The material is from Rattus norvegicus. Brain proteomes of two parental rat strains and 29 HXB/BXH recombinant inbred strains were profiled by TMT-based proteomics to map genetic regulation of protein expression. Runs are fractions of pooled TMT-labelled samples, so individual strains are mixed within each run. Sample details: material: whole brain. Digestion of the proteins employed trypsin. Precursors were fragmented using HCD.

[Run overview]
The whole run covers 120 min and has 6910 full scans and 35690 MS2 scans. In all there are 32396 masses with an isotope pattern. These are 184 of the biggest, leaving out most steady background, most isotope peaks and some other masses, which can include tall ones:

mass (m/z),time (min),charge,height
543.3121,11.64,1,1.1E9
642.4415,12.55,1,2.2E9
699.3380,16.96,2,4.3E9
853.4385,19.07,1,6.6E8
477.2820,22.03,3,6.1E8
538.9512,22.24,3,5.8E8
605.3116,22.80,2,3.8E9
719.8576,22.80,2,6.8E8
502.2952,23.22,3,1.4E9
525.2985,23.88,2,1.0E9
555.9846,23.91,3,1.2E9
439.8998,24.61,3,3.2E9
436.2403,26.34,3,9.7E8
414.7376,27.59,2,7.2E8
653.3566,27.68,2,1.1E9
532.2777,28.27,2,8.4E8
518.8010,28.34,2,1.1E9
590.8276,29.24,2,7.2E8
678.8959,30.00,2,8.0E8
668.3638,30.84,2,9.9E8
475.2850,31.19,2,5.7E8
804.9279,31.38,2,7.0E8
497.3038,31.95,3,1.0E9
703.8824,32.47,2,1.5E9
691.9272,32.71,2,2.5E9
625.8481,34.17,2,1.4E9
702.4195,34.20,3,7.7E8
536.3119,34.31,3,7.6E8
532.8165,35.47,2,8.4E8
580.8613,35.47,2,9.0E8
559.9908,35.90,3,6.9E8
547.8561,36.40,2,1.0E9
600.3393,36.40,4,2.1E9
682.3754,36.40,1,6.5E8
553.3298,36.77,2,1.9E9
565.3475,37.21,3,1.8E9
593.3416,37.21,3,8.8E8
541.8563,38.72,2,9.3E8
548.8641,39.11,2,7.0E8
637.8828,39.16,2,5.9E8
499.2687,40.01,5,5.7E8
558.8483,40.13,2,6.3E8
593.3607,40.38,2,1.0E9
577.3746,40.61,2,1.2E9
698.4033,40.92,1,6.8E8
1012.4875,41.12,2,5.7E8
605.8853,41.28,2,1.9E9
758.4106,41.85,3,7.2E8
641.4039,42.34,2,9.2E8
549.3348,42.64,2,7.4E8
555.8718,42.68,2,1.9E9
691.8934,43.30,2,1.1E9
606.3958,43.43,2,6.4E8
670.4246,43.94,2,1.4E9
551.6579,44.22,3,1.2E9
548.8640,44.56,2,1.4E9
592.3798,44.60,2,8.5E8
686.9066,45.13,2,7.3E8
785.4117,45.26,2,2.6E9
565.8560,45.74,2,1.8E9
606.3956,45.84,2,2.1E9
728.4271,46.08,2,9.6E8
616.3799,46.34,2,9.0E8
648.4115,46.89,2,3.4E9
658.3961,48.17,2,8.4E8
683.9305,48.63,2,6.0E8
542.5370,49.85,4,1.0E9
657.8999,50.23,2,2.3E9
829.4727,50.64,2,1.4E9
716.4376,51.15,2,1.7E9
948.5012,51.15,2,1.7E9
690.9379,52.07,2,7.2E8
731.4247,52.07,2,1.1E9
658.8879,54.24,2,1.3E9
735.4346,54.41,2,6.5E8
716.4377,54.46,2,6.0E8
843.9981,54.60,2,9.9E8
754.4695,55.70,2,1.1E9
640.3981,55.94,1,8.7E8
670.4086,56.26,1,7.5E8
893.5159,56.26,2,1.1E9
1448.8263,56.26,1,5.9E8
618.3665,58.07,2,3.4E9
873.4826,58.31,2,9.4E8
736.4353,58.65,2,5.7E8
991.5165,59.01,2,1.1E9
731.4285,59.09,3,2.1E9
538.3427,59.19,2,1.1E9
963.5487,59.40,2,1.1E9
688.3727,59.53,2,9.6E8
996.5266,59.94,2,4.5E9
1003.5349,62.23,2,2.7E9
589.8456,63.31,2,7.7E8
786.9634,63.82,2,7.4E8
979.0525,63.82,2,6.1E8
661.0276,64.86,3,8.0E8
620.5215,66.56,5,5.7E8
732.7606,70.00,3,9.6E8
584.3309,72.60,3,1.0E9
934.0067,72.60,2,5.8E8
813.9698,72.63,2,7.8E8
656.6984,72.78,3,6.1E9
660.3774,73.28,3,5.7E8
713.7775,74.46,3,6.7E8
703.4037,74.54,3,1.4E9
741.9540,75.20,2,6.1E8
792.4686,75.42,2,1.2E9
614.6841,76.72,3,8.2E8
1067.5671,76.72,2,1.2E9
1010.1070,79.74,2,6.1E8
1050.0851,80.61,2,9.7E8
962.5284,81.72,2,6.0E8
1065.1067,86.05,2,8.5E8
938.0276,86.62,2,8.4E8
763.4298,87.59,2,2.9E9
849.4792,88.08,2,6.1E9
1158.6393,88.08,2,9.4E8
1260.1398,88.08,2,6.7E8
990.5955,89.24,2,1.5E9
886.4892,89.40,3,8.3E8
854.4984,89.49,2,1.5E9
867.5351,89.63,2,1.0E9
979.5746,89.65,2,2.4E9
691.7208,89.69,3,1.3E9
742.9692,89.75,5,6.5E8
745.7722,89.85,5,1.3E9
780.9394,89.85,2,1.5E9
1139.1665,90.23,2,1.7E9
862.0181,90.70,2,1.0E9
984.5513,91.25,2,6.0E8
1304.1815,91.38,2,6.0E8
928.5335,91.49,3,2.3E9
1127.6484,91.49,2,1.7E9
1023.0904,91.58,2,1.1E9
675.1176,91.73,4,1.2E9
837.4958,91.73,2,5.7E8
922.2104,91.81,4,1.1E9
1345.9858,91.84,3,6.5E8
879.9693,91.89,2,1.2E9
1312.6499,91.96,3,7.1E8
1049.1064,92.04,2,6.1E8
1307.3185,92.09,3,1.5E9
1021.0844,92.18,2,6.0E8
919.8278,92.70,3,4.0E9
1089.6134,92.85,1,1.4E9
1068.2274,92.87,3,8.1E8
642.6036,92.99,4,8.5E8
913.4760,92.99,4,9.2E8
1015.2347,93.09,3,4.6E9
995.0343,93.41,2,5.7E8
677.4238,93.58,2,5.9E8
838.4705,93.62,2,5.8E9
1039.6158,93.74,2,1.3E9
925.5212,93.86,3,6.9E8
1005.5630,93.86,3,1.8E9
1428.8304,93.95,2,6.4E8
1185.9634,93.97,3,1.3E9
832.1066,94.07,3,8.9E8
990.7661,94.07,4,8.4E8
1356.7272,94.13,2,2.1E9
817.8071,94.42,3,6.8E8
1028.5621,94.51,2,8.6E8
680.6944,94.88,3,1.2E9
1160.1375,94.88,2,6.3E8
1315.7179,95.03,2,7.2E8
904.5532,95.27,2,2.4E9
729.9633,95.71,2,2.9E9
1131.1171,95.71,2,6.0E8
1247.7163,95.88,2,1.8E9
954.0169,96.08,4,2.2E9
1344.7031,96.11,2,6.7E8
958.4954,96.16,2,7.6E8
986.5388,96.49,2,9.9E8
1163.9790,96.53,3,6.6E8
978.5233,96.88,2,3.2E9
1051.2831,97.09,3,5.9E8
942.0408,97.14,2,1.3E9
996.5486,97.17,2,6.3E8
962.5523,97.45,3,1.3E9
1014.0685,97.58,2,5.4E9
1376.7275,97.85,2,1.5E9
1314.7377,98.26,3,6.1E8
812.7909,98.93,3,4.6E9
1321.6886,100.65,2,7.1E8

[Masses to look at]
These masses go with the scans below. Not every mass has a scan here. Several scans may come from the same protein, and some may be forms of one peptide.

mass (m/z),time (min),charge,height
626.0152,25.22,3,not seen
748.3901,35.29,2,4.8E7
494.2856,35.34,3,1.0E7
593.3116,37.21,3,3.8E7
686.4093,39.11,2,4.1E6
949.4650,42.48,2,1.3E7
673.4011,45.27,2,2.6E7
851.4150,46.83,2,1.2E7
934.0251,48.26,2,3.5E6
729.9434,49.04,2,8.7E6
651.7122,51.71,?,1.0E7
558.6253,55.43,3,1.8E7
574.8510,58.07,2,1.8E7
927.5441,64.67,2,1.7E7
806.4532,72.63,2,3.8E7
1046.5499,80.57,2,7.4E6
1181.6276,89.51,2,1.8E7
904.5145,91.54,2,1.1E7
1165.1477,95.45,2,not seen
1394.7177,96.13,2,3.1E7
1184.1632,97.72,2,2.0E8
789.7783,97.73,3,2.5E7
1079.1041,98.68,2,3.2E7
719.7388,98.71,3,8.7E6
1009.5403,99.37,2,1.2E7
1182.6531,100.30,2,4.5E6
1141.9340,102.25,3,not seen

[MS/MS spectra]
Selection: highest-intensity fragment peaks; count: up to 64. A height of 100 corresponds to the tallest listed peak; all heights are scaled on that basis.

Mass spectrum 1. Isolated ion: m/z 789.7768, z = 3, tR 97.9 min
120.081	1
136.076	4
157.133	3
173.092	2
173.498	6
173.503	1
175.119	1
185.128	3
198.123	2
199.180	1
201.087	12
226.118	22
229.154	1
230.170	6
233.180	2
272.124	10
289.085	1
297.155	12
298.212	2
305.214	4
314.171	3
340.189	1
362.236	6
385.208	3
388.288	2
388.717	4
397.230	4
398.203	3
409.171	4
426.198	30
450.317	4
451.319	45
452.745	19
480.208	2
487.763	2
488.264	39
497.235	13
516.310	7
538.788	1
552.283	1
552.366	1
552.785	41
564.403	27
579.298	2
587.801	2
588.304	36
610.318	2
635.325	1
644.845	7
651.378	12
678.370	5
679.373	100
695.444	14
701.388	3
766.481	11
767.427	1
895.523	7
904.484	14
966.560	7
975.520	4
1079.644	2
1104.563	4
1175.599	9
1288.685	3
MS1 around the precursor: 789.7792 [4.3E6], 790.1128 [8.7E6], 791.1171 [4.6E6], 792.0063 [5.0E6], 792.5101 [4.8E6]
Peak assignments: 136.076 -> imm(Y), 157.133 -> AL-CO internal, 173.092 -> AE-CO internal, 185.128 -> AL internal, 198.123 -> PQ-CO internal, 201.087 -> AE internal, 226.118 -> PQ internal, 272.124 -> AEA internal, 297.155 -> PQA internal, 298.212 -> ALL internal, 305.214 -> cleaved tag, 314.171 -> EAL internal, 362.236 -> b1, 385.208 -> AEAL internal, 426.198 -> PQAE internal, 451.319 -> y1, 497.235 -> PQAEA internal, 516.310 -> b3, 564.403 -> y2, 610.318 -> PQAEAL internal, 651.378 -> a4, 679.373 -> b4, 695.444 -> y3, 766.481 -> y4, 895.523 -> y5, 904.484 -> b6, 966.560 -> y6, 975.520 -> b7, 1079.644 -> y7, 1104.563 -> b8, 1175.599 -> b9, 1288.685 -> b10
Candidate sequences:
- (tmtpro)-GPGYPQAEALLAEAMLK(tmtpro) [very high]

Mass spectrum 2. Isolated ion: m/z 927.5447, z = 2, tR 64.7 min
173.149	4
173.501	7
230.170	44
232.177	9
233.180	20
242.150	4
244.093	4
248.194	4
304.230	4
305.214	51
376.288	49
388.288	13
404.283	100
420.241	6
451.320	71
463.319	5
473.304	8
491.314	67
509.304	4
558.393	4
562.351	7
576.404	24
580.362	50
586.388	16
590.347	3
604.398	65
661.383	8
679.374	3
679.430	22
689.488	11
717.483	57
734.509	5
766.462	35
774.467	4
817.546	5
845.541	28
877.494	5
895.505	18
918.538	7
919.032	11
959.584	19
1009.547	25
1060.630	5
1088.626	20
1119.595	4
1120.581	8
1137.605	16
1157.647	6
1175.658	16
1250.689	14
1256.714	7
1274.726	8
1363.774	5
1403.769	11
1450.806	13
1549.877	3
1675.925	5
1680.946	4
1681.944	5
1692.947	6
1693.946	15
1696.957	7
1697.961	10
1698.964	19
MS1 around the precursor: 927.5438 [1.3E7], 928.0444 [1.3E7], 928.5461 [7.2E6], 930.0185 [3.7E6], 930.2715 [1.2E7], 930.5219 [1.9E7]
Peak assignments: 242.150 -> LQ internal, 244.093 -> NE internal, 305.214 -> cleaved tag, 376.288 -> a1, 404.283 -> b1, 451.320 -> y1, 463.319 -> a2, 473.304 -> b2-H2O, 491.314 -> b2, 562.351 -> y2-H2O, 576.404 -> a3, 580.362 -> y2, 586.388 -> b3-H2O, 604.398 -> b3, 679.430 -> y3, 689.488 -> a4, 717.483 -> b4, 766.462 -> y4, 817.546 -> a5, 845.541 -> b5, 877.494 -> y5-H2O, 895.505 -> y5, 918.538 -> prec-H2O++, 919.032 -> prec-NH3++, 959.584 -> b6, 1009.547 -> y6, 1060.630 -> a7, 1088.626 -> b7, 1119.595 -> y7-H2O, 1120.581 -> y7-NH3, 1137.605 -> y7, 1157.647 -> b8-H2O, 1175.658 -> b8, 1250.689 -> y8, 1256.714 -> b9-H2O, 1274.726 -> b9, 1363.774 -> y9, 1403.769 -> b10, 1450.806 -> y10
Candidate sequences:
- (tmtpro)-VSLLQNESVEK(tmtpro) [very high]

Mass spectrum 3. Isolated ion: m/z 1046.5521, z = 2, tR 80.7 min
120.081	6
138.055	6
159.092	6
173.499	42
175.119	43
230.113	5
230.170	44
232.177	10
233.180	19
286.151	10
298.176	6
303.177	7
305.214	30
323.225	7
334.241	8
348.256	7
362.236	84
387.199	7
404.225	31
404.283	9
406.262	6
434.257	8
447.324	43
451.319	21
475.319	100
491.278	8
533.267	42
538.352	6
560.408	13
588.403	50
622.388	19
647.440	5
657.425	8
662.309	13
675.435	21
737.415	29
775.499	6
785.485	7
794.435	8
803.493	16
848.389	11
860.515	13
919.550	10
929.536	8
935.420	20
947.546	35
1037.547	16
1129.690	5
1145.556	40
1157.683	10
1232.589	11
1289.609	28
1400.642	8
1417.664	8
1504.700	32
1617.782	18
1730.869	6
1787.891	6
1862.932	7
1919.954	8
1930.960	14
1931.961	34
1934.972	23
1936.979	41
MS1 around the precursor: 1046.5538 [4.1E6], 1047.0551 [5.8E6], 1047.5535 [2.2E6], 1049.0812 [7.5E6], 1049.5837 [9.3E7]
Peak assignments: 159.092 -> imm(W), 175.119 -> y1, 230.113 -> TQ internal, 286.151 -> y2-NH3, 298.176 -> SPL internal, 303.177 -> y2, 305.214 -> cleaved tag, 334.241 -> a1, 362.236 -> b1, 387.199 -> y3-NH3, 404.225 -> y3, 447.324 -> a2, 475.319 -> b2, 533.267 -> y4, 560.408 -> a3, 588.403 -> b3, 647.440 -> a4, 657.425 -> b4-H2O, 662.309 -> y5, 675.435 -> b4, 775.499 -> a5, 785.485 -> b5-H2O, 803.493 -> b5, 848.389 -> y6, 860.515 -> b6, 919.550 -> a7, 929.536 -> b7-H2O, 935.420 -> y7, 947.546 -> b7, 1037.547 -> prec-H2O++, 1129.690 -> a9, 1145.556 -> y9, 1157.683 -> b9, 1232.589 -> y10, 1289.609 -> y11, 1400.642 -> y12-NH3, 1417.664 -> y12, 1504.700 -> y13, 1617.782 -> y14, 1730.869 -> y15
Candidate sequences:
- (tmtpro)-GLLSQGSPLSWEETQR [very high]

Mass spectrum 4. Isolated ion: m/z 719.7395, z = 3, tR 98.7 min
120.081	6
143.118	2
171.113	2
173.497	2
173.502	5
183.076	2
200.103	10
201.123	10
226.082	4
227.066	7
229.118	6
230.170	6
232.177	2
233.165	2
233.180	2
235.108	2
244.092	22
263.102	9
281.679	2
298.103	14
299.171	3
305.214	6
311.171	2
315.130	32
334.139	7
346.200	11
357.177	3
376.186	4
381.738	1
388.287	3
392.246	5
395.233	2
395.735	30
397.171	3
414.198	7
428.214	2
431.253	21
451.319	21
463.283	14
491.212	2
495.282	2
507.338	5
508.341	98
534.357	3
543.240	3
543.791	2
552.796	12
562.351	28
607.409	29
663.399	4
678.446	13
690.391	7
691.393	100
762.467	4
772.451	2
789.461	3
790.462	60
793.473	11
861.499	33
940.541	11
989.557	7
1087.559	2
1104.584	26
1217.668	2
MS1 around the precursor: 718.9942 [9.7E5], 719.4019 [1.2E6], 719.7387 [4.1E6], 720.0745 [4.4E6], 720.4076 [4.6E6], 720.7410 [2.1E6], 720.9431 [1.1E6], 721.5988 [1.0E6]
Peak assignments: 120.081 -> imm(F), 143.118 -> AV-CO internal, 171.113 -> AV internal, 200.103 -> AQ internal, 201.123 -> VE-CO internal, 229.118 -> VE internal, 235.108 -> FD-CO internal, 244.092 -> QD internal, 263.102 -> FD internal, 299.171 -> VAQ internal, 305.214 -> cleaved tag, 315.130 -> AQD internal, 334.139 -> FDA internal, 357.177 -> QDI internal, 376.186 -> DIF internal, 392.246 -> b1, 414.198 -> VAQD internal, 428.214 -> EVAQ internal, 451.319 -> y1, 463.283 -> b2, 491.212 -> DIFD internal, 508.341 -> y2, 534.357 -> a3, 562.351 -> b3, 607.409 -> y3, 663.399 -> a4, 678.446 -> y4, 691.393 -> b4, 762.467 -> a5, 772.451 -> b5-H2O, 790.462 -> b5, 793.473 -> y5, 861.499 -> b6, 940.541 -> y6, 989.557 -> b7, 1087.559 -> b8-NH3, 1104.584 -> b8, 1217.668 -> b9
Candidate sequences:
- (tmtpro)-SAVEVAQDIFDAVGK(tmtpro) [very high]

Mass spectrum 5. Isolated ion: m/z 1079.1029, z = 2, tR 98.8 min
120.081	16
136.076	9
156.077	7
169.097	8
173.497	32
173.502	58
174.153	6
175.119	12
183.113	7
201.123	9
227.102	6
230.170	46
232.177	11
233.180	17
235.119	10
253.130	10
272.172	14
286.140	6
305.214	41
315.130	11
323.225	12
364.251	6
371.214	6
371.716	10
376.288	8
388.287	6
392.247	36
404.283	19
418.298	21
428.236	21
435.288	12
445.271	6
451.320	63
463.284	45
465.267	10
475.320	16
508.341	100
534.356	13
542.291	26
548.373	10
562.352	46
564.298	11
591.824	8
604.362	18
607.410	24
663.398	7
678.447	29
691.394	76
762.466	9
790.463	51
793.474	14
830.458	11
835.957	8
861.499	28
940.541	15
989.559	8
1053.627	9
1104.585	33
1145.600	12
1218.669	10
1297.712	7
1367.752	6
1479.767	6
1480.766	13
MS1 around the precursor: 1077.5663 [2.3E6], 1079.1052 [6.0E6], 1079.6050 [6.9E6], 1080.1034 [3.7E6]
Same neutral mass as scan 4, at another charge and at about the same time. Shared peaks include that scan's b7, b8, y1, y2, y3, y4, y5 and y6.
Peak assignments: 120.081 -> imm(F), 286.140 -> DAV internal, 305.214 -> cleaved tag, 315.130 -> AQD internal, 364.251 -> a1, 392.247 -> b1, 435.288 -> a2, 445.271 -> b2-H2O, 451.320 -> y1, 463.284 -> b2, 508.341 -> y2, 534.356 -> a3, 562.352 -> b3, 607.410 -> y3, 663.398 -> a4, 678.447 -> y4, 691.394 -> b4, 762.466 -> a5, 790.463 -> b5, 793.474 -> y5, 861.499 -> b6, 940.541 -> y6, 989.559 -> b7, 1053.627 -> y7, 1104.585 -> b8, 1367.752 -> y10, 1479.767 -> b11
Candidate sequences:
- (tmtpro)-SAVEVAQDIFDAVGK(tmtpro) [very high]

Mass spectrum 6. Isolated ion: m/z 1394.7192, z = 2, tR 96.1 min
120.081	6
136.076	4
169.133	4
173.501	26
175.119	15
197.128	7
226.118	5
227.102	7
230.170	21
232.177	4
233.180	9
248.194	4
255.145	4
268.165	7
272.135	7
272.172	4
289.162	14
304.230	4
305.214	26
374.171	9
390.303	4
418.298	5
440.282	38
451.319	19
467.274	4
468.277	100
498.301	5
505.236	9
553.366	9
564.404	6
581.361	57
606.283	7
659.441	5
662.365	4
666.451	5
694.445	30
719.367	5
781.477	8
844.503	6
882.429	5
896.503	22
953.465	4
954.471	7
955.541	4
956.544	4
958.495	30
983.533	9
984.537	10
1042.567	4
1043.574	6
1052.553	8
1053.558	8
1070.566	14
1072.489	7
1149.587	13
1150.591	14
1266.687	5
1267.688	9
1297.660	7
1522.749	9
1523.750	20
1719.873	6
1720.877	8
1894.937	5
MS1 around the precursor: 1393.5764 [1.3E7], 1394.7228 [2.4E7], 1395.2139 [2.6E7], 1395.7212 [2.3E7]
Peak assignments: 120.081 -> imm(F), 136.076 -> imm(Y), 169.133 -> PV-CO internal, 175.119 -> y1, 197.128 -> PV internal, 227.102 -> PE internal, 268.165 -> PVA internal, 272.135 -> y2-NH3, 289.162 -> y2, 305.214 -> cleaved tag, 374.171 -> PEF internal, 440.282 -> a1, 468.277 -> b1, 505.236 -> y4, 553.366 -> a2, 581.361 -> b2, 606.283 -> y5, 666.451 -> a3, 694.445 -> b3, 719.367 -> y6, 781.477 -> b4, 882.429 -> y7, 896.503 -> b5, 953.465 -> y8, 955.541 -> a6, 956.544 -> a6 isotope, 983.533 -> b6, 984.537 -> b6 isotope, 1042.567 -> a7, 1070.566 -> b7, 1149.587 -> y10, 1150.591 -> y10 isotope, 1266.687 -> b9, 1522.749 -> y13
Candidate sequences:
- (tmtpro)-YILSDSSPVPEFPVAYLTSENR [very high]

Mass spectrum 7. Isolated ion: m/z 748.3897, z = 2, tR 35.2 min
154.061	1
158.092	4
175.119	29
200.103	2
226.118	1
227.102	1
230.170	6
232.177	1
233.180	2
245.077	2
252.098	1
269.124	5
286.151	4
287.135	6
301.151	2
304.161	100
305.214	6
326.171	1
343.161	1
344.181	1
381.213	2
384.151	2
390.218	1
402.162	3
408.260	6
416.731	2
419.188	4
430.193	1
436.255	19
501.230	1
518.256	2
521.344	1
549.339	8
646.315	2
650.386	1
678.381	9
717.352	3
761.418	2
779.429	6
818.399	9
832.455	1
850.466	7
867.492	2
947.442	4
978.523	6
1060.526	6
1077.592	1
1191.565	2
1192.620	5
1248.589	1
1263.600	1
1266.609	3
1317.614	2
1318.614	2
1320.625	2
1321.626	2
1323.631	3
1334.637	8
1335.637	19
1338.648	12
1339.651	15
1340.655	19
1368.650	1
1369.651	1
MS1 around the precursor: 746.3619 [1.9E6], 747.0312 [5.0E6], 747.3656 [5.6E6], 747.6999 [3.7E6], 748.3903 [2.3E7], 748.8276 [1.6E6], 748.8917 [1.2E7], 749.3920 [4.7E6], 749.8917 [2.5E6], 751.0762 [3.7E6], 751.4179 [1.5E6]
Peak assignments: 158.092 -> y1-NH3, 175.119 -> y1, 200.103 -> AQ internal, 245.077 -> DE internal, 286.151 -> y2-H2O, 287.135 -> y2-NH3, 301.151 -> TAQ internal, 304.161 -> y2, 305.214 -> cleaved tag, 326.171 -> IET-H2O internal, 343.161 -> QVD internal, 344.181 -> IET internal, 402.162 -> y3-NH3, 408.260 -> a1, 419.188 -> y3, 430.193 -> ETAQ internal, 436.255 -> b1, 501.230 -> y4-NH3, 518.256 -> y4, 521.344 -> a2, 549.339 -> b2, 646.315 -> y5, 650.386 -> a3, 678.381 -> b3, 717.352 -> y6, 761.418 -> b4-H2O, 779.429 -> b4, 818.399 -> y7, 832.455 -> b5-H2O, 850.466 -> b5, 947.442 -> y8, 978.523 -> b6, 1060.526 -> y9, 1077.592 -> b7, 1192.620 -> b8
Candidate sequences:
- (tmtpro)-MIETAQVDER [very high]

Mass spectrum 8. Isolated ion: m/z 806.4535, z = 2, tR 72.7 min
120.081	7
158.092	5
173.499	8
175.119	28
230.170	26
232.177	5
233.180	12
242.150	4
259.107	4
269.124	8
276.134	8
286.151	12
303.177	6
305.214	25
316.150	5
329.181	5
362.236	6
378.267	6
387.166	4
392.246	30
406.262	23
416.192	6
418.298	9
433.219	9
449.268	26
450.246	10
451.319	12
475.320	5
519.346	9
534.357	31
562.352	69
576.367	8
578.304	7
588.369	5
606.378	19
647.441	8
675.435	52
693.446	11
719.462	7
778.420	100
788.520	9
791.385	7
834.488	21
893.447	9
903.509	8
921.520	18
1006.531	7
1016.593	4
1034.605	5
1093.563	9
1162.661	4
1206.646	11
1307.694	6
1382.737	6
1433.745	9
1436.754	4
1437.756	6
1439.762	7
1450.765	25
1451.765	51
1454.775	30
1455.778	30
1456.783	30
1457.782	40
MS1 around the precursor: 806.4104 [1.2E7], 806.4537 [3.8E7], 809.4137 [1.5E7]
Peak assignments: 120.081 -> imm(F), 158.092 -> y1-NH3, 175.119 -> y1, 286.151 -> y2-NH3, 303.177 -> y2, 305.214 -> cleaved tag, 316.150 -> SID internal, 329.181 -> SIQ internal, 378.267 -> a1, 406.262 -> b1, 433.219 -> y3-NH3, 450.246 -> y3, 519.346 -> b2, 578.304 -> y4, 588.369 -> b3-H2O, 606.378 -> b3, 719.462 -> b4, 778.420 -> y6, 834.488 -> b5, 893.447 -> y7, 903.509 -> b6-H2O, 921.520 -> b6, 1006.531 -> y8, 1016.593 -> b7-H2O, 1034.605 -> b7, 1093.563 -> y9, 1162.661 -> b8, 1206.646 -> y10
Candidate sequences:
- (tmtpro)-TLSIDSIQFQR [very high]

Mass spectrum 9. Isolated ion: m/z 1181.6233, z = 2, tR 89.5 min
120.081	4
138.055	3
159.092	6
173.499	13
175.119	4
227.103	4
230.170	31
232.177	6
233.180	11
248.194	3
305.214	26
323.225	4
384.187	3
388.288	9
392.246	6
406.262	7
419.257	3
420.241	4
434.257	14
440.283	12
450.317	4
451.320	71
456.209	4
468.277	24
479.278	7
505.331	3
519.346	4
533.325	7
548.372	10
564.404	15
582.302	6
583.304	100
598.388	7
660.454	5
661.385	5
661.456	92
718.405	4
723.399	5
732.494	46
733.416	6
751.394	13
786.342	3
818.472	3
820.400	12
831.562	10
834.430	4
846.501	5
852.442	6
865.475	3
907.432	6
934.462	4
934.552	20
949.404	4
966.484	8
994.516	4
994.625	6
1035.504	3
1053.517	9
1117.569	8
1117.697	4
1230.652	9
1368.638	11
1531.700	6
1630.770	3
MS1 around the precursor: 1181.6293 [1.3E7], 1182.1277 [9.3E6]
Peak assignments: 159.092 -> imm(W), 305.214 -> cleaved tag, 384.187 -> PATN internal, 440.283 -> a1, 451.320 -> y1, 468.277 -> b1, 564.404 -> y2, 583.304 -> b2, 661.456 -> y3, 723.399 -> a4, 732.494 -> y4, 751.394 -> b4, 831.562 -> y5, 834.430 -> b5-H2O, 852.442 -> b5, 966.484 -> b6, 994.625 -> y6, 1035.504 -> b7-H2O, 1053.517 -> b7, 1368.638 -> b9, 1531.700 -> b10, 1630.770 -> b11
Candidate sequences:
- (tmtpro)-YDPATNSWEYVAPLK(tmtpro) [high]

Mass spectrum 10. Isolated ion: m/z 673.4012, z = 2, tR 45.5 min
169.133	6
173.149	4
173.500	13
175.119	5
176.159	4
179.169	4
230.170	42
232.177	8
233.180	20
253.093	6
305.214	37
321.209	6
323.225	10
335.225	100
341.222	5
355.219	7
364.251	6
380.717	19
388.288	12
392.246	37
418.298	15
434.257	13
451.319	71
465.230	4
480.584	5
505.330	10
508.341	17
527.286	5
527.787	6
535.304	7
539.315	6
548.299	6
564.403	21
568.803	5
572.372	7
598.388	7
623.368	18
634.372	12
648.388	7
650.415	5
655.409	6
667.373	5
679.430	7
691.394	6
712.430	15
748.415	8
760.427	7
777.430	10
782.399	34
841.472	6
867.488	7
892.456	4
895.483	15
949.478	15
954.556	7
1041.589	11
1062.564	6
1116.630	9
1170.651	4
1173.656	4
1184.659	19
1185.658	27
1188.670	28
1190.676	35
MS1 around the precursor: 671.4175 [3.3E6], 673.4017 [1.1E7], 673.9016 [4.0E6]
Peak assignments: 305.214 -> cleaved tag, 364.251 -> a1, 392.246 -> b1, 451.319 -> y1, 505.330 -> b2, 598.388 -> y2, 634.372 -> b3, 655.409 -> y3, 691.394 -> b4, 712.430 -> y4, 748.415 -> b5, 841.472 -> y5, 867.488 -> a6, 895.483 -> b6, 954.556 -> y6
Candidate sequences:
- (tmtpro)-SLEGGFK(tmtpro) [very high]

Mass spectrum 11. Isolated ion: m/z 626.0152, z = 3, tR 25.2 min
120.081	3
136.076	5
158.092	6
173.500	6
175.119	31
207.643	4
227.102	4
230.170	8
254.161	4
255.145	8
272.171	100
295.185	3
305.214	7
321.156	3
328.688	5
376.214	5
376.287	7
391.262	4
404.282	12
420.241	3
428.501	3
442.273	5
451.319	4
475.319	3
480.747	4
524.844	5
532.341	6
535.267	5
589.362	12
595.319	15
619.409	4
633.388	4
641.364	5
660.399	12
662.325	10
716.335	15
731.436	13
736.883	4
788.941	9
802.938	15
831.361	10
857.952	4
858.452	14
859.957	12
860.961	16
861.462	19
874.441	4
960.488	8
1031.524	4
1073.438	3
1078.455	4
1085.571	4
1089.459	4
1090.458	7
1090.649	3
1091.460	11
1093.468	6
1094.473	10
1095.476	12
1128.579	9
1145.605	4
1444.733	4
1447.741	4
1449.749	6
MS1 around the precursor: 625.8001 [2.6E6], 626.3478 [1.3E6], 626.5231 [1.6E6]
Peak assignments: 158.092 -> y1-NH3, 175.119 -> y1, 227.102 -> PE internal, 254.161 -> y2-H2O, 255.145 -> y2-NH3, 272.171 -> y2, 305.214 -> cleaved tag, 376.214 -> y6++, 376.287 -> a1, 404.282 -> b1, 480.747 -> y8-NH3++, 532.341 -> b2, 589.362 -> b3, 595.319 -> y5, 641.364 -> b10++, 660.399 -> b4, 731.436 -> b5, 736.883 -> y14++, 802.938 -> b13++, 960.488 -> y8-NH3, 1031.524 -> y9-NH3, 1128.579 -> y10-NH3, 1145.605 -> y10
Candidate sequences:
- (tmtpro)-VQGAAPAPERPPEPR [very high]

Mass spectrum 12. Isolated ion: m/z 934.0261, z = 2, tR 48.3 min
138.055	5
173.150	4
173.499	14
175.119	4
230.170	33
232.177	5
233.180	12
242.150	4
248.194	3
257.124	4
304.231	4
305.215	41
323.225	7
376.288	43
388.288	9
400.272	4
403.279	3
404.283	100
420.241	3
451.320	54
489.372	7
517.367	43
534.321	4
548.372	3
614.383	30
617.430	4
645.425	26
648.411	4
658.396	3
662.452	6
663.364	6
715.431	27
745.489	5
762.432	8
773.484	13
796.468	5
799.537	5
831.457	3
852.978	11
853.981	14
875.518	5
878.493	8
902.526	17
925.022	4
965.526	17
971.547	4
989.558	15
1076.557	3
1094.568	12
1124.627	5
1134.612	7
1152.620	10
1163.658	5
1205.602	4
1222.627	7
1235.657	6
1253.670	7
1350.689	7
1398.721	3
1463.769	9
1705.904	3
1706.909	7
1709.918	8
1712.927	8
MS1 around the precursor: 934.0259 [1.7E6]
Peak assignments: 242.150 -> IQ internal, 257.124 -> QQ internal, 305.215 -> cleaved tag, 376.288 -> a1, 404.283 -> b1, 451.320 -> y1, 489.372 -> a2, 517.367 -> b2, 614.383 -> y2, 617.430 -> a3, 645.425 -> b3, 715.431 -> y3, 745.489 -> a4, 773.484 -> b4, 878.493 -> y4, 902.526 -> b5, 925.022 -> prec-H2O++, 965.526 -> y5, 971.547 -> b6-H2O, 989.558 -> b6, 1076.557 -> y6-H2O, 1094.568 -> y6, 1124.627 -> a7, 1134.612 -> b7-H2O, 1152.620 -> b7, 1205.602 -> y7-NH3, 1222.627 -> y7, 1235.657 -> b8-H2O, 1253.670 -> b8, 1350.689 -> y8, 1398.721 -> b9-H2O, 1463.769 -> y9
Candidate sequences:
- (tmtpro)-VIQQESYTYK(tmtpro) [very high]

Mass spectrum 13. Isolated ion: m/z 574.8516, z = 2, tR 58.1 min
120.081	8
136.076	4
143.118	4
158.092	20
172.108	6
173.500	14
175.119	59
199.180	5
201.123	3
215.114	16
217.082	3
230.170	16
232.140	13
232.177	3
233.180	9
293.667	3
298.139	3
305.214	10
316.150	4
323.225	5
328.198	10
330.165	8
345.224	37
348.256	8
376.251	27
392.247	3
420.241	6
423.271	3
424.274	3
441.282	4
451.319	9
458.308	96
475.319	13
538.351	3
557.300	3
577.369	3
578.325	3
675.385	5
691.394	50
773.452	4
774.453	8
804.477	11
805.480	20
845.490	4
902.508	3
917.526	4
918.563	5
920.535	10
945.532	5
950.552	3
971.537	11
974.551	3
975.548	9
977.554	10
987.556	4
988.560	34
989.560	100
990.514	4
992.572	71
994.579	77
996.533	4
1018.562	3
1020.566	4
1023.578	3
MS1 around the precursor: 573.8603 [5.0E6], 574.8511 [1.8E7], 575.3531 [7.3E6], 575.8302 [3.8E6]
Peak assignments: 158.092 -> y1-NH3, 175.119 -> y1, 201.123 -> VT internal, 215.114 -> y2-NH3, 217.082 -> TD internal, 232.140 -> y2, 298.139 -> VTD-H2O internal, 305.214 -> cleaved tag, 316.150 -> VTD internal, 328.198 -> y3-NH3, 330.165 -> TDL internal, 345.224 -> y3, 348.256 -> a1, 376.251 -> b1, 441.282 -> y4-NH3, 458.308 -> y4, 475.319 -> b2, 691.394 -> b4, 773.452 -> y7, 804.477 -> b5
Candidate sequences:
- (tmtpro)-AVTDLLGR [high]

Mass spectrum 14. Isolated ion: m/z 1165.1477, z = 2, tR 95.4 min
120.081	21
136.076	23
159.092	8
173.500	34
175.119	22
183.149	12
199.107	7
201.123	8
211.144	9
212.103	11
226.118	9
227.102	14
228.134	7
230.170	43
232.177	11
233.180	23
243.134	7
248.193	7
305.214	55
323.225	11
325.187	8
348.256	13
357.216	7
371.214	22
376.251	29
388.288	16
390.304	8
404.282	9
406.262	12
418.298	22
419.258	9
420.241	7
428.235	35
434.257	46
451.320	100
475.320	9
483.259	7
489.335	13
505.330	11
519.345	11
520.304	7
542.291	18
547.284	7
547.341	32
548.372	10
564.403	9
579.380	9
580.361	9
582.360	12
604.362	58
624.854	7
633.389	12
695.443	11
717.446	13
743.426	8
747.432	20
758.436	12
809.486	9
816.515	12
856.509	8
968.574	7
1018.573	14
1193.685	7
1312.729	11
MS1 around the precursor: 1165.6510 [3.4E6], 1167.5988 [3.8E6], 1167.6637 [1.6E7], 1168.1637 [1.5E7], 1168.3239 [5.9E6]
Peak assignments: 136.076 -> imm(Y), 305.214 -> cleaved tag, 348.256 -> a1, 376.251 -> b1, 451.320 -> y1, 489.335 -> b2, 582.360 -> y2, 604.362 -> b3, 695.443 -> y3, 717.446 -> b4, 809.486 -> y4, 816.515 -> b5, 1018.573 -> b7
Candidate sequences:
- (tmtpro)-ALDLVSDPEYINLMK(tmtpro) [very high]

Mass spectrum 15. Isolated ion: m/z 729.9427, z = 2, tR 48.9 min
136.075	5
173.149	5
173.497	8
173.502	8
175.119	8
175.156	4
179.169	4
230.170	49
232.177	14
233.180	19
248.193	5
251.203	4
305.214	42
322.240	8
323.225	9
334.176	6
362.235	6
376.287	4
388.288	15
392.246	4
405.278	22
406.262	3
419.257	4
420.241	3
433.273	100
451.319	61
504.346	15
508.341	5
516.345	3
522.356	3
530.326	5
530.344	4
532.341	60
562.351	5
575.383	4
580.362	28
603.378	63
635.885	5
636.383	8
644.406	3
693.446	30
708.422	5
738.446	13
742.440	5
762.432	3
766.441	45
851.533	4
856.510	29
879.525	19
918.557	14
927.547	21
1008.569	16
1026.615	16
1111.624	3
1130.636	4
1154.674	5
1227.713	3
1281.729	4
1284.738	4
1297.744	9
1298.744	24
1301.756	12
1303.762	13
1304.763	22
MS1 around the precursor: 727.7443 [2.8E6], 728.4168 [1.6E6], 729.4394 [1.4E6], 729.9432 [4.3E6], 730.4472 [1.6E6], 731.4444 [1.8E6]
Peak assignments: 136.075 -> imm(Y), 305.214 -> cleaved tag, 420.241 -> y4-NH3++, 451.319 -> y1, 504.346 -> a2, 532.341 -> b2, 562.351 -> y2-H2O, 575.383 -> a3, 580.362 -> y2, 603.378 -> b3, 693.446 -> y3, 738.446 -> a4, 766.441 -> b4, 851.533 -> a5, 856.510 -> y4, 879.525 -> b5, 927.547 -> y5, 1008.569 -> b6
Candidate sequences:
- (tmtpro)-LNAYIEK(tmtpro) [very low]
- (tmtpro)-LNAYLEK(tmtpro) [very low]
The sequence fits with Ile and with Leu.

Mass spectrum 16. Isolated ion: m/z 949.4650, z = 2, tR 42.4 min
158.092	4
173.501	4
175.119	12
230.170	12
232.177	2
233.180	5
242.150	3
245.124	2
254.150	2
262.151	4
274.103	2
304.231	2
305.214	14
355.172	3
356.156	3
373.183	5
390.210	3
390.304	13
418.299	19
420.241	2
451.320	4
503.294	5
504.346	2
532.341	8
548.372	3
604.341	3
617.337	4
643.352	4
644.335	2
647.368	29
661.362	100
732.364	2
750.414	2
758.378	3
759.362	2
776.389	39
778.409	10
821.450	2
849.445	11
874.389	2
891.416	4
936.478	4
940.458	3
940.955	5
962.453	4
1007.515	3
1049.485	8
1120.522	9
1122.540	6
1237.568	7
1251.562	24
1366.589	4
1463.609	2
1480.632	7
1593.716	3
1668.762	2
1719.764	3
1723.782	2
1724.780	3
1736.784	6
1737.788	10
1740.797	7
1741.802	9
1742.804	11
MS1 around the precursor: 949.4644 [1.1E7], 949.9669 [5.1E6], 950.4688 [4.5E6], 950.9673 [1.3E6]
Peak assignments: 158.092 -> y1-NH3, 175.119 -> y1, 242.150 -> LQ internal, 245.124 -> y2-NH3, 262.151 -> y2, 274.103 -> SAD internal, 305.214 -> cleaved tag, 373.183 -> y3-NH3, 390.210 -> y3, 390.304 -> a1, 418.299 -> b1, 503.294 -> y4, 504.346 -> a2, 532.341 -> b2, 604.341 -> y5, 643.352 -> y6-H2O, 644.335 -> y6-NH3, 647.368 -> b3, 661.362 -> y6, 750.414 -> a4, 758.378 -> y7-H2O, 759.362 -> y7-NH3, 776.389 -> y7, 778.409 -> b4, 821.450 -> a5, 849.445 -> b5, 874.389 -> y8-NH3, 891.416 -> y8, 936.478 -> b6, 940.458 -> prec-H2O++, 940.955 -> prec-NH3++, 962.453 -> y9, 1007.515 -> b7, 1049.485 -> y10, 1120.522 -> y11, 1122.540 -> b8, 1237.568 -> b9, 1251.562 -> y12, 1366.589 -> y13, 1463.609 -> y14-NH3, 1480.632 -> y14
Candidate sequences:
- (tmtpro)-LNDMASADDGTLQSR [very high]

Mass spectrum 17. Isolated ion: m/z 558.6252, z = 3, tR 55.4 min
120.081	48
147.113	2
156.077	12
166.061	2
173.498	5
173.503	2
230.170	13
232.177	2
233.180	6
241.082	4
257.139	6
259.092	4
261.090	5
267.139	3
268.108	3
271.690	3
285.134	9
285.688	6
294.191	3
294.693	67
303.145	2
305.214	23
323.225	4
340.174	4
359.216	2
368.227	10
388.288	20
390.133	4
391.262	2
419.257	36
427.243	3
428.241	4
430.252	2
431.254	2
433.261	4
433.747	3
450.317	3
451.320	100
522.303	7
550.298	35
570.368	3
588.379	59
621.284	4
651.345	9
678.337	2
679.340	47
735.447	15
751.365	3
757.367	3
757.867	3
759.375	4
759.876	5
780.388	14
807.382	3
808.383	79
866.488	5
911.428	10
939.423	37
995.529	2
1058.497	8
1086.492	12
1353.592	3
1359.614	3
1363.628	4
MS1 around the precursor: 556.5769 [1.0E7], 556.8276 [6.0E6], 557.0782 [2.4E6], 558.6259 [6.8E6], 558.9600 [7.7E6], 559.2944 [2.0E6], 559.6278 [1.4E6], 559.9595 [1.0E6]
Peak assignments: 120.081 -> imm(F), 241.082 -> EE-H2O internal, 257.139 -> FH-CO internal, 259.092 -> EE internal, 261.090 -> ME internal, 285.134 -> FH internal, 294.693 -> y2++, 305.214 -> cleaved tag, 368.227 -> y3++, 390.133 -> MEE internal, 391.262 -> a1, 419.257 -> b1, 433.747 -> y4++, 451.320 -> y1, 522.303 -> a2, 550.298 -> b2, 570.368 -> y2-H2O, 588.379 -> y2, 651.345 -> a3, 679.340 -> b3, 735.447 -> y3, 780.388 -> a4, 808.383 -> b4, 866.488 -> y4, 911.428 -> a5, 939.423 -> b5, 995.529 -> y5, 1058.497 -> a6, 1086.492 -> b6
Candidate sequences:
- (tmtpro)-NMEEMFHK(tmtpro) [very high]

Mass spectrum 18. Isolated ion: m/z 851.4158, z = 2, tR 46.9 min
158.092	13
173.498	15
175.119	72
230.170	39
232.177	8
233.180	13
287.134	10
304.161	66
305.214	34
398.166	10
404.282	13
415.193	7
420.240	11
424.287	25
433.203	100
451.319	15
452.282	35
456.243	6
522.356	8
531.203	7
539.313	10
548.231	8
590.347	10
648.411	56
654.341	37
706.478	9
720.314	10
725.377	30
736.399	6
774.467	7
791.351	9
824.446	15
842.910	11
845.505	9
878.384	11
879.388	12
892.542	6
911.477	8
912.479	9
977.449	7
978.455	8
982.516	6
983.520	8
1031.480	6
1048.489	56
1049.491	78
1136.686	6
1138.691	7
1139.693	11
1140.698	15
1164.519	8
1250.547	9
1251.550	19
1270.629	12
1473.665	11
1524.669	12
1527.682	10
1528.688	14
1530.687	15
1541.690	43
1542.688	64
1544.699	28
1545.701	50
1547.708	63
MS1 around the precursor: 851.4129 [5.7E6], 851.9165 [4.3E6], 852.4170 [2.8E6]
Peak assignments: 158.092 -> y1-NH3, 175.119 -> y1, 287.134 -> y2-NH3, 304.161 -> y2, 305.214 -> cleaved tag, 415.193 -> y3-H2O, 424.287 -> a1, 433.203 -> y3, 452.282 -> b1, 531.203 -> y4-NH3, 539.313 -> b2, 548.231 -> y4, 654.341 -> b3, 720.314 -> y6, 725.377 -> b4, 791.351 -> y7, 824.446 -> b5, 878.384 -> y8, 879.388 -> y8 isotope, 911.477 -> b6, 912.479 -> b6 isotope, 977.449 -> y9, 978.455 -> y9 isotope, 982.516 -> b7, 1048.489 -> y10, 1250.547 -> y12
Candidate sequences:
- (tmtpro)-FSDAVSAATDEER [very high]

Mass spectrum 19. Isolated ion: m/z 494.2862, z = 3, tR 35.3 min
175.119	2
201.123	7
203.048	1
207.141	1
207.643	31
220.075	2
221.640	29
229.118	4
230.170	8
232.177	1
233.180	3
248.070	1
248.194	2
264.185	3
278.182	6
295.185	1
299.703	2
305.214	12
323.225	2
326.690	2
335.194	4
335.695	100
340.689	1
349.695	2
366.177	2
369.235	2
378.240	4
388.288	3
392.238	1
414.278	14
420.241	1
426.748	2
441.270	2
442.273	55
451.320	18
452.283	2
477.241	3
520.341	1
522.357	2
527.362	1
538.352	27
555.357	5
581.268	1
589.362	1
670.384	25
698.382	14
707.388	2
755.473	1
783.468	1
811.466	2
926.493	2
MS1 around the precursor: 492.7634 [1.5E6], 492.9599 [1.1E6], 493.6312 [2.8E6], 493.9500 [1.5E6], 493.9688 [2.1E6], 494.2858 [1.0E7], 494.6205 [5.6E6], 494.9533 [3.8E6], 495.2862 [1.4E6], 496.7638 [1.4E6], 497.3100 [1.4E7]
Peak assignments: 201.123 -> LD-CO internal, 220.075 -> C(cam)S-CO internal, 221.640 -> b1++, 229.118 -> LD internal, 248.070 -> C(cam)S internal, 278.182 -> b2++, 305.214 -> cleaved tag, 326.690 -> b3-H2O++, 335.695 -> b3++, 340.689 -> y3-H2O++, 349.695 -> y3++, 392.238 -> b4++, 414.278 -> a1, 442.273 -> b1, 451.320 -> y1, 520.341 -> y2-H2O, 527.362 -> a2, 538.352 -> y2, 555.357 -> b2, 670.384 -> b3, 698.382 -> y3, 755.473 -> a4, 783.468 -> b4, 811.466 -> y4, 926.493 -> y5
Candidate sequences:
- (tmtpro)-HLDIC(cam)SK(tmtpro) [very high]

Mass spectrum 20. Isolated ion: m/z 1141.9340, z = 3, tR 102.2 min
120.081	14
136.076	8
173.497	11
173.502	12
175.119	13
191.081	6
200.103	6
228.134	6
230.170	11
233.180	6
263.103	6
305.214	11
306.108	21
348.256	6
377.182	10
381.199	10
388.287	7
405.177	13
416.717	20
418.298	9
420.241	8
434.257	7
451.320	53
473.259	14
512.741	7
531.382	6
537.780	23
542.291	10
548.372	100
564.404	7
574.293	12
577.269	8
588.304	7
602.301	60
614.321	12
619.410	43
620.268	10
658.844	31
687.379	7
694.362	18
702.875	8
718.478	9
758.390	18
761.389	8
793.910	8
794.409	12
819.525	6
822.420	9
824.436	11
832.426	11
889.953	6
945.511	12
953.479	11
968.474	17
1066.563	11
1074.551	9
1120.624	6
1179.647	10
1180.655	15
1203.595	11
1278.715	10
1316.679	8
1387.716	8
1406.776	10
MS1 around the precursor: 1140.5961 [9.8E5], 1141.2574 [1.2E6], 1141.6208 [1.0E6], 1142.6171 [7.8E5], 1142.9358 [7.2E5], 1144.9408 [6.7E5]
Peak assignments: 120.081 -> imm(F), 136.076 -> imm(Y), 200.103 -> AQ internal, 305.214 -> cleaved tag, 381.199 -> b4++, 416.717 -> b5++, 420.241 -> b1, 451.320 -> y1, 473.259 -> b6++, 537.780 -> b7++, 548.372 -> y2, 602.301 -> b8++, 614.321 -> b3, 619.410 -> y3, 658.844 -> b9++, 694.362 -> b10++, 718.478 -> y4, 758.390 -> b11++, 761.389 -> b4, 793.910 -> b12++, 794.409 -> b12++ isotope, 819.525 -> y5, 822.420 -> b13++, 832.426 -> b5, 945.511 -> b6, 968.474 -> b15++, 1074.551 -> b7, 1120.624 -> y7, 1203.595 -> b8, 1316.679 -> b9, 1387.716 -> b10
Candidate sequences:
- (tmtpro)-DGHFALEELAQAGYEVVGLDWTVAPK(tmtpro) [very high]

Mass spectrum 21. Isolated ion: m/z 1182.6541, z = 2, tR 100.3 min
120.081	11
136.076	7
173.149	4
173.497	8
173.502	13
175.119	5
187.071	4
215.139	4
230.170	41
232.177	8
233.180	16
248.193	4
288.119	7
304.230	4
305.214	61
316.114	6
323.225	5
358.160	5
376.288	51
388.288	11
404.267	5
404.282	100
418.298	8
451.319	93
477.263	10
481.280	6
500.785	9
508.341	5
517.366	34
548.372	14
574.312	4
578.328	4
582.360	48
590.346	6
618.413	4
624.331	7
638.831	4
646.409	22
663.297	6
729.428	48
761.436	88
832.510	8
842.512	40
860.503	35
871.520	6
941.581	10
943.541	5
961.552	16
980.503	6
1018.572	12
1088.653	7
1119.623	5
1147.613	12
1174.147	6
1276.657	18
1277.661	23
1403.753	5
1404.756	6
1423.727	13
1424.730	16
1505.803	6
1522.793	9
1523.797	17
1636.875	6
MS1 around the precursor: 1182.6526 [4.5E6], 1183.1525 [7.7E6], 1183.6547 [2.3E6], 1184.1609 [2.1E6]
Peak assignments: 120.081 -> imm(F), 187.071 -> GE internal, 288.119 -> TGE internal, 305.214 -> cleaved tag, 316.114 -> GEE internal, 358.160 -> LED internal, 376.288 -> a1, 404.282 -> b1, 451.319 -> y1, 517.366 -> b2, 582.360 -> y2, 618.413 -> a3, 646.409 -> b3, 729.428 -> y3, 761.436 -> b4, 832.510 -> a5, 842.512 -> y4, 860.503 -> b5, 941.581 -> y5, 943.541 -> b6-H2O, 961.552 -> b6, 1018.572 -> b7, 1088.653 -> y6, 1119.623 -> a8, 1147.613 -> b8, 1174.147 -> prec-NH3++, 1276.657 -> b9, 1277.661 -> b9 isotope, 1403.753 -> y9, 1404.756 -> y9 isotope, 1423.727 -> b10, 1424.730 -> b10 isotope, 1522.793 -> b11
Candidate sequences:
- (tmtpro)-VLEDVTGEEFVLFMK(tmtpro) [very high]

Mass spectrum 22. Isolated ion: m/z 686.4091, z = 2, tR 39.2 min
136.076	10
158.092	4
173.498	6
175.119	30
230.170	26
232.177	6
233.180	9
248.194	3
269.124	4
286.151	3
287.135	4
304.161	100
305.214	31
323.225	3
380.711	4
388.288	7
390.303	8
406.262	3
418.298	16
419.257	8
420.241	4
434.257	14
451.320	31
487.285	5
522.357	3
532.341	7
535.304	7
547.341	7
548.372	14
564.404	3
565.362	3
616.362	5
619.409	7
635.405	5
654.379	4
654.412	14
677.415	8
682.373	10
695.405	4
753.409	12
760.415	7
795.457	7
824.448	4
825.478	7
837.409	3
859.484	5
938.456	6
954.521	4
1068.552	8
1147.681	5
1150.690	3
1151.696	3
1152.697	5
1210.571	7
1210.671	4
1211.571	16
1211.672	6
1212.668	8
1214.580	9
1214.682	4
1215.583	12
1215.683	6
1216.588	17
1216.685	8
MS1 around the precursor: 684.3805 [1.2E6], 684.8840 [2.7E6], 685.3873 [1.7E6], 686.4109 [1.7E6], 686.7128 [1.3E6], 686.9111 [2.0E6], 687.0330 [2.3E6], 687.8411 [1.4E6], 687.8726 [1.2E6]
Peak assignments: 305.214 -> cleaved tag, 390.303 -> a1, 418.298 -> b1, 451.320 -> y1, 547.341 -> b2, 564.404 -> y2, 654.412 -> prec-CH4SO++, 825.478 -> y5, 954.521 -> y6
Candidate sequences:
- (tmtpro)-LEGM(ox)GIK(tmtpro) [low]
Probable co-eluting peptide: (tmtpro)-ETFLSADER, charge 2, m/z 686.36; its peaks: 175.119 -> y1, 304.161 -> y2, 535.304 -> b2, 682.373 -> b3, 795.457 -> b4, 837.409 -> y7, 938.456 -> y8, 1068.552 -> b7

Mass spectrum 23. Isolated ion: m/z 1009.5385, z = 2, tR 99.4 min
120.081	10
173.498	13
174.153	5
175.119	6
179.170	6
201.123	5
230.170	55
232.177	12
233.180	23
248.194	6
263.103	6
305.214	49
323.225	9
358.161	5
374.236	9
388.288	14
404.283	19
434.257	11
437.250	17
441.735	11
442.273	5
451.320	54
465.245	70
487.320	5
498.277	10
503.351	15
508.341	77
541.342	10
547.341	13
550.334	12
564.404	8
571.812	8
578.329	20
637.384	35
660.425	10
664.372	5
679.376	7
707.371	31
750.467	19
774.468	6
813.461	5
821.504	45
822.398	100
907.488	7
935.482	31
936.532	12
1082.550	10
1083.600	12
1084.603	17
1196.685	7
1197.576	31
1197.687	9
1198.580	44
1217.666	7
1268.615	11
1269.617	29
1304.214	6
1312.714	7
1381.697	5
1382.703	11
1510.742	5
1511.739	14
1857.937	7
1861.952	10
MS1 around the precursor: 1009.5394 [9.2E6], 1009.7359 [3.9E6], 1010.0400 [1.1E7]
Peak assignments: 120.081 -> imm(F), 263.103 -> FD internal, 305.214 -> cleaved tag, 358.161 -> LED internal, 437.250 -> a1, 451.320 -> y1, 465.245 -> b1, 508.341 -> y2, 550.334 -> a2, 578.329 -> b2, 637.384 -> y3, 679.376 -> a3, 707.371 -> b3, 750.467 -> y4, 821.504 -> y5, 822.398 -> b4, 907.488 -> a5, 935.482 -> b5, 936.532 -> y6, 1082.550 -> b6, 1083.600 -> y7, 1196.685 -> y8, 1197.576 -> b7, 1197.687 -> y8 isotope, 1198.580 -> b7 isotope, 1268.615 -> b8, 1381.697 -> b9, 1510.742 -> b10
Candidate sequences:
- (tmtpro)-C(cam)LEDIFDALEGK(tmtpro) [very high]

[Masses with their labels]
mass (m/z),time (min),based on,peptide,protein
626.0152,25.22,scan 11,(tmtpro)-VQGAAPAPERPPEPR,Arhgap32
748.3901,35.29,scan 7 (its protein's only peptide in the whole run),(tmtpro)-MIETAQVDER,Rab21 (rests on one peptide)
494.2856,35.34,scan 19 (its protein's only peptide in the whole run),(tmtpro)-HLDIC(cam)SK(tmtpro),Slc12a6 (rests on one peptide)
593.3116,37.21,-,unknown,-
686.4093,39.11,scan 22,(tmtpro)-LEGM(ox)GIK(tmtpro) (only a guess),-
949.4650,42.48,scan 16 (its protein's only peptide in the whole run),(tmtpro)-LNDMASADDGTLQSR,Ranbp3 (rests on one peptide)
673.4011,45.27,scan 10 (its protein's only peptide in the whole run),(tmtpro)-SLEGGFK(tmtpro),Pogz (rests on one peptide)
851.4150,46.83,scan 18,(tmtpro)-FSDAVSAATDEER,Arhgap32
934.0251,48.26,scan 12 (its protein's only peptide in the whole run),(tmtpro)-VIQQESYTYK(tmtpro),Eif3e (rests on one peptide)
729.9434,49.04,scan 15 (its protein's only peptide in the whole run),(tmtpro)-LNAYIEK(tmtpro) (only a guess),"Dnah12, if the peptide is right (rests on one peptide)"
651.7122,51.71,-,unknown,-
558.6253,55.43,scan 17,(tmtpro)-NMEEMFHK(tmtpro),Cacna2d3
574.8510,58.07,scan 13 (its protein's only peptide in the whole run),(tmtpro)-AVTDLLGR,Wasl (rests on one peptide)
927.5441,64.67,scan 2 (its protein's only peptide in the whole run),(tmtpro)-VSLLQNESVEK(tmtpro),Traf3 (rests on one peptide)
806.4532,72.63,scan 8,(tmtpro)-TLSIDSIQFQR,Cpt2
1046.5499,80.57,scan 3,(tmtpro)-GLLSQGSPLSWEETQR,Gclc
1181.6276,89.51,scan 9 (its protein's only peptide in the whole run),(tmtpro)-YDPATNSWEYVAPLK(tmtpro),Klhl22 (rests on one peptide)
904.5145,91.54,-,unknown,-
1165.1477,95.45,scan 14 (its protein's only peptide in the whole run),(tmtpro)-ALDLVSDPEYINLMK(tmtpro),Mindy3 (rests on one peptide)
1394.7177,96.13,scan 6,(tmtpro)-YILSDSSPVPEFPVAYLTSENR,Cpt2
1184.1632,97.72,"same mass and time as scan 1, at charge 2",(tmtpro)-GPGYPQAEALLAEAMLK(tmtpro),Sh3gl2
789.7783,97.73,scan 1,(tmtpro)-GPGYPQAEALLAEAMLK(tmtpro),Sh3gl2
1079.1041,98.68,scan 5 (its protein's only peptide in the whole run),(tmtpro)-SAVEVAQDIFDAVGK(tmtpro),Dhrs7b (rests on one peptide)
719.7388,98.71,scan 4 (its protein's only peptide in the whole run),(tmtpro)-SAVEVAQDIFDAVGK(tmtpro),Dhrs7b (rests on one peptide)
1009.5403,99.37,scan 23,(tmtpro)-C(cam)LEDIFDALEGK(tmtpro),Cpt2
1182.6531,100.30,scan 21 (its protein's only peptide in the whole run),(tmtpro)-VLEDVTGEEFVLFMK(tmtpro),Api5 (rests on one peptide)
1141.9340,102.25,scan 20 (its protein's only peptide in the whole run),(tmtpro)-DGHFALEELAQAGYEVVGLDWTVAPK(tmtpro),Urod (rests on one peptide)

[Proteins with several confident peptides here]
- Scans 6, 8 and 23: 3 peptides of Carnitine O-palmitoyltransferase 2, mitochondrial (Cpt2, P18886). These scans cover residues 275-296, 440-450 and 643-654 of its 658 residues.
- Scans 11 and 18: 2 peptides of Rho GTPase activating protein 32 (Arhgap32, A0ABK0LN08). These scans cover residues 491-503 and 1365-1379 of its 2112 residues.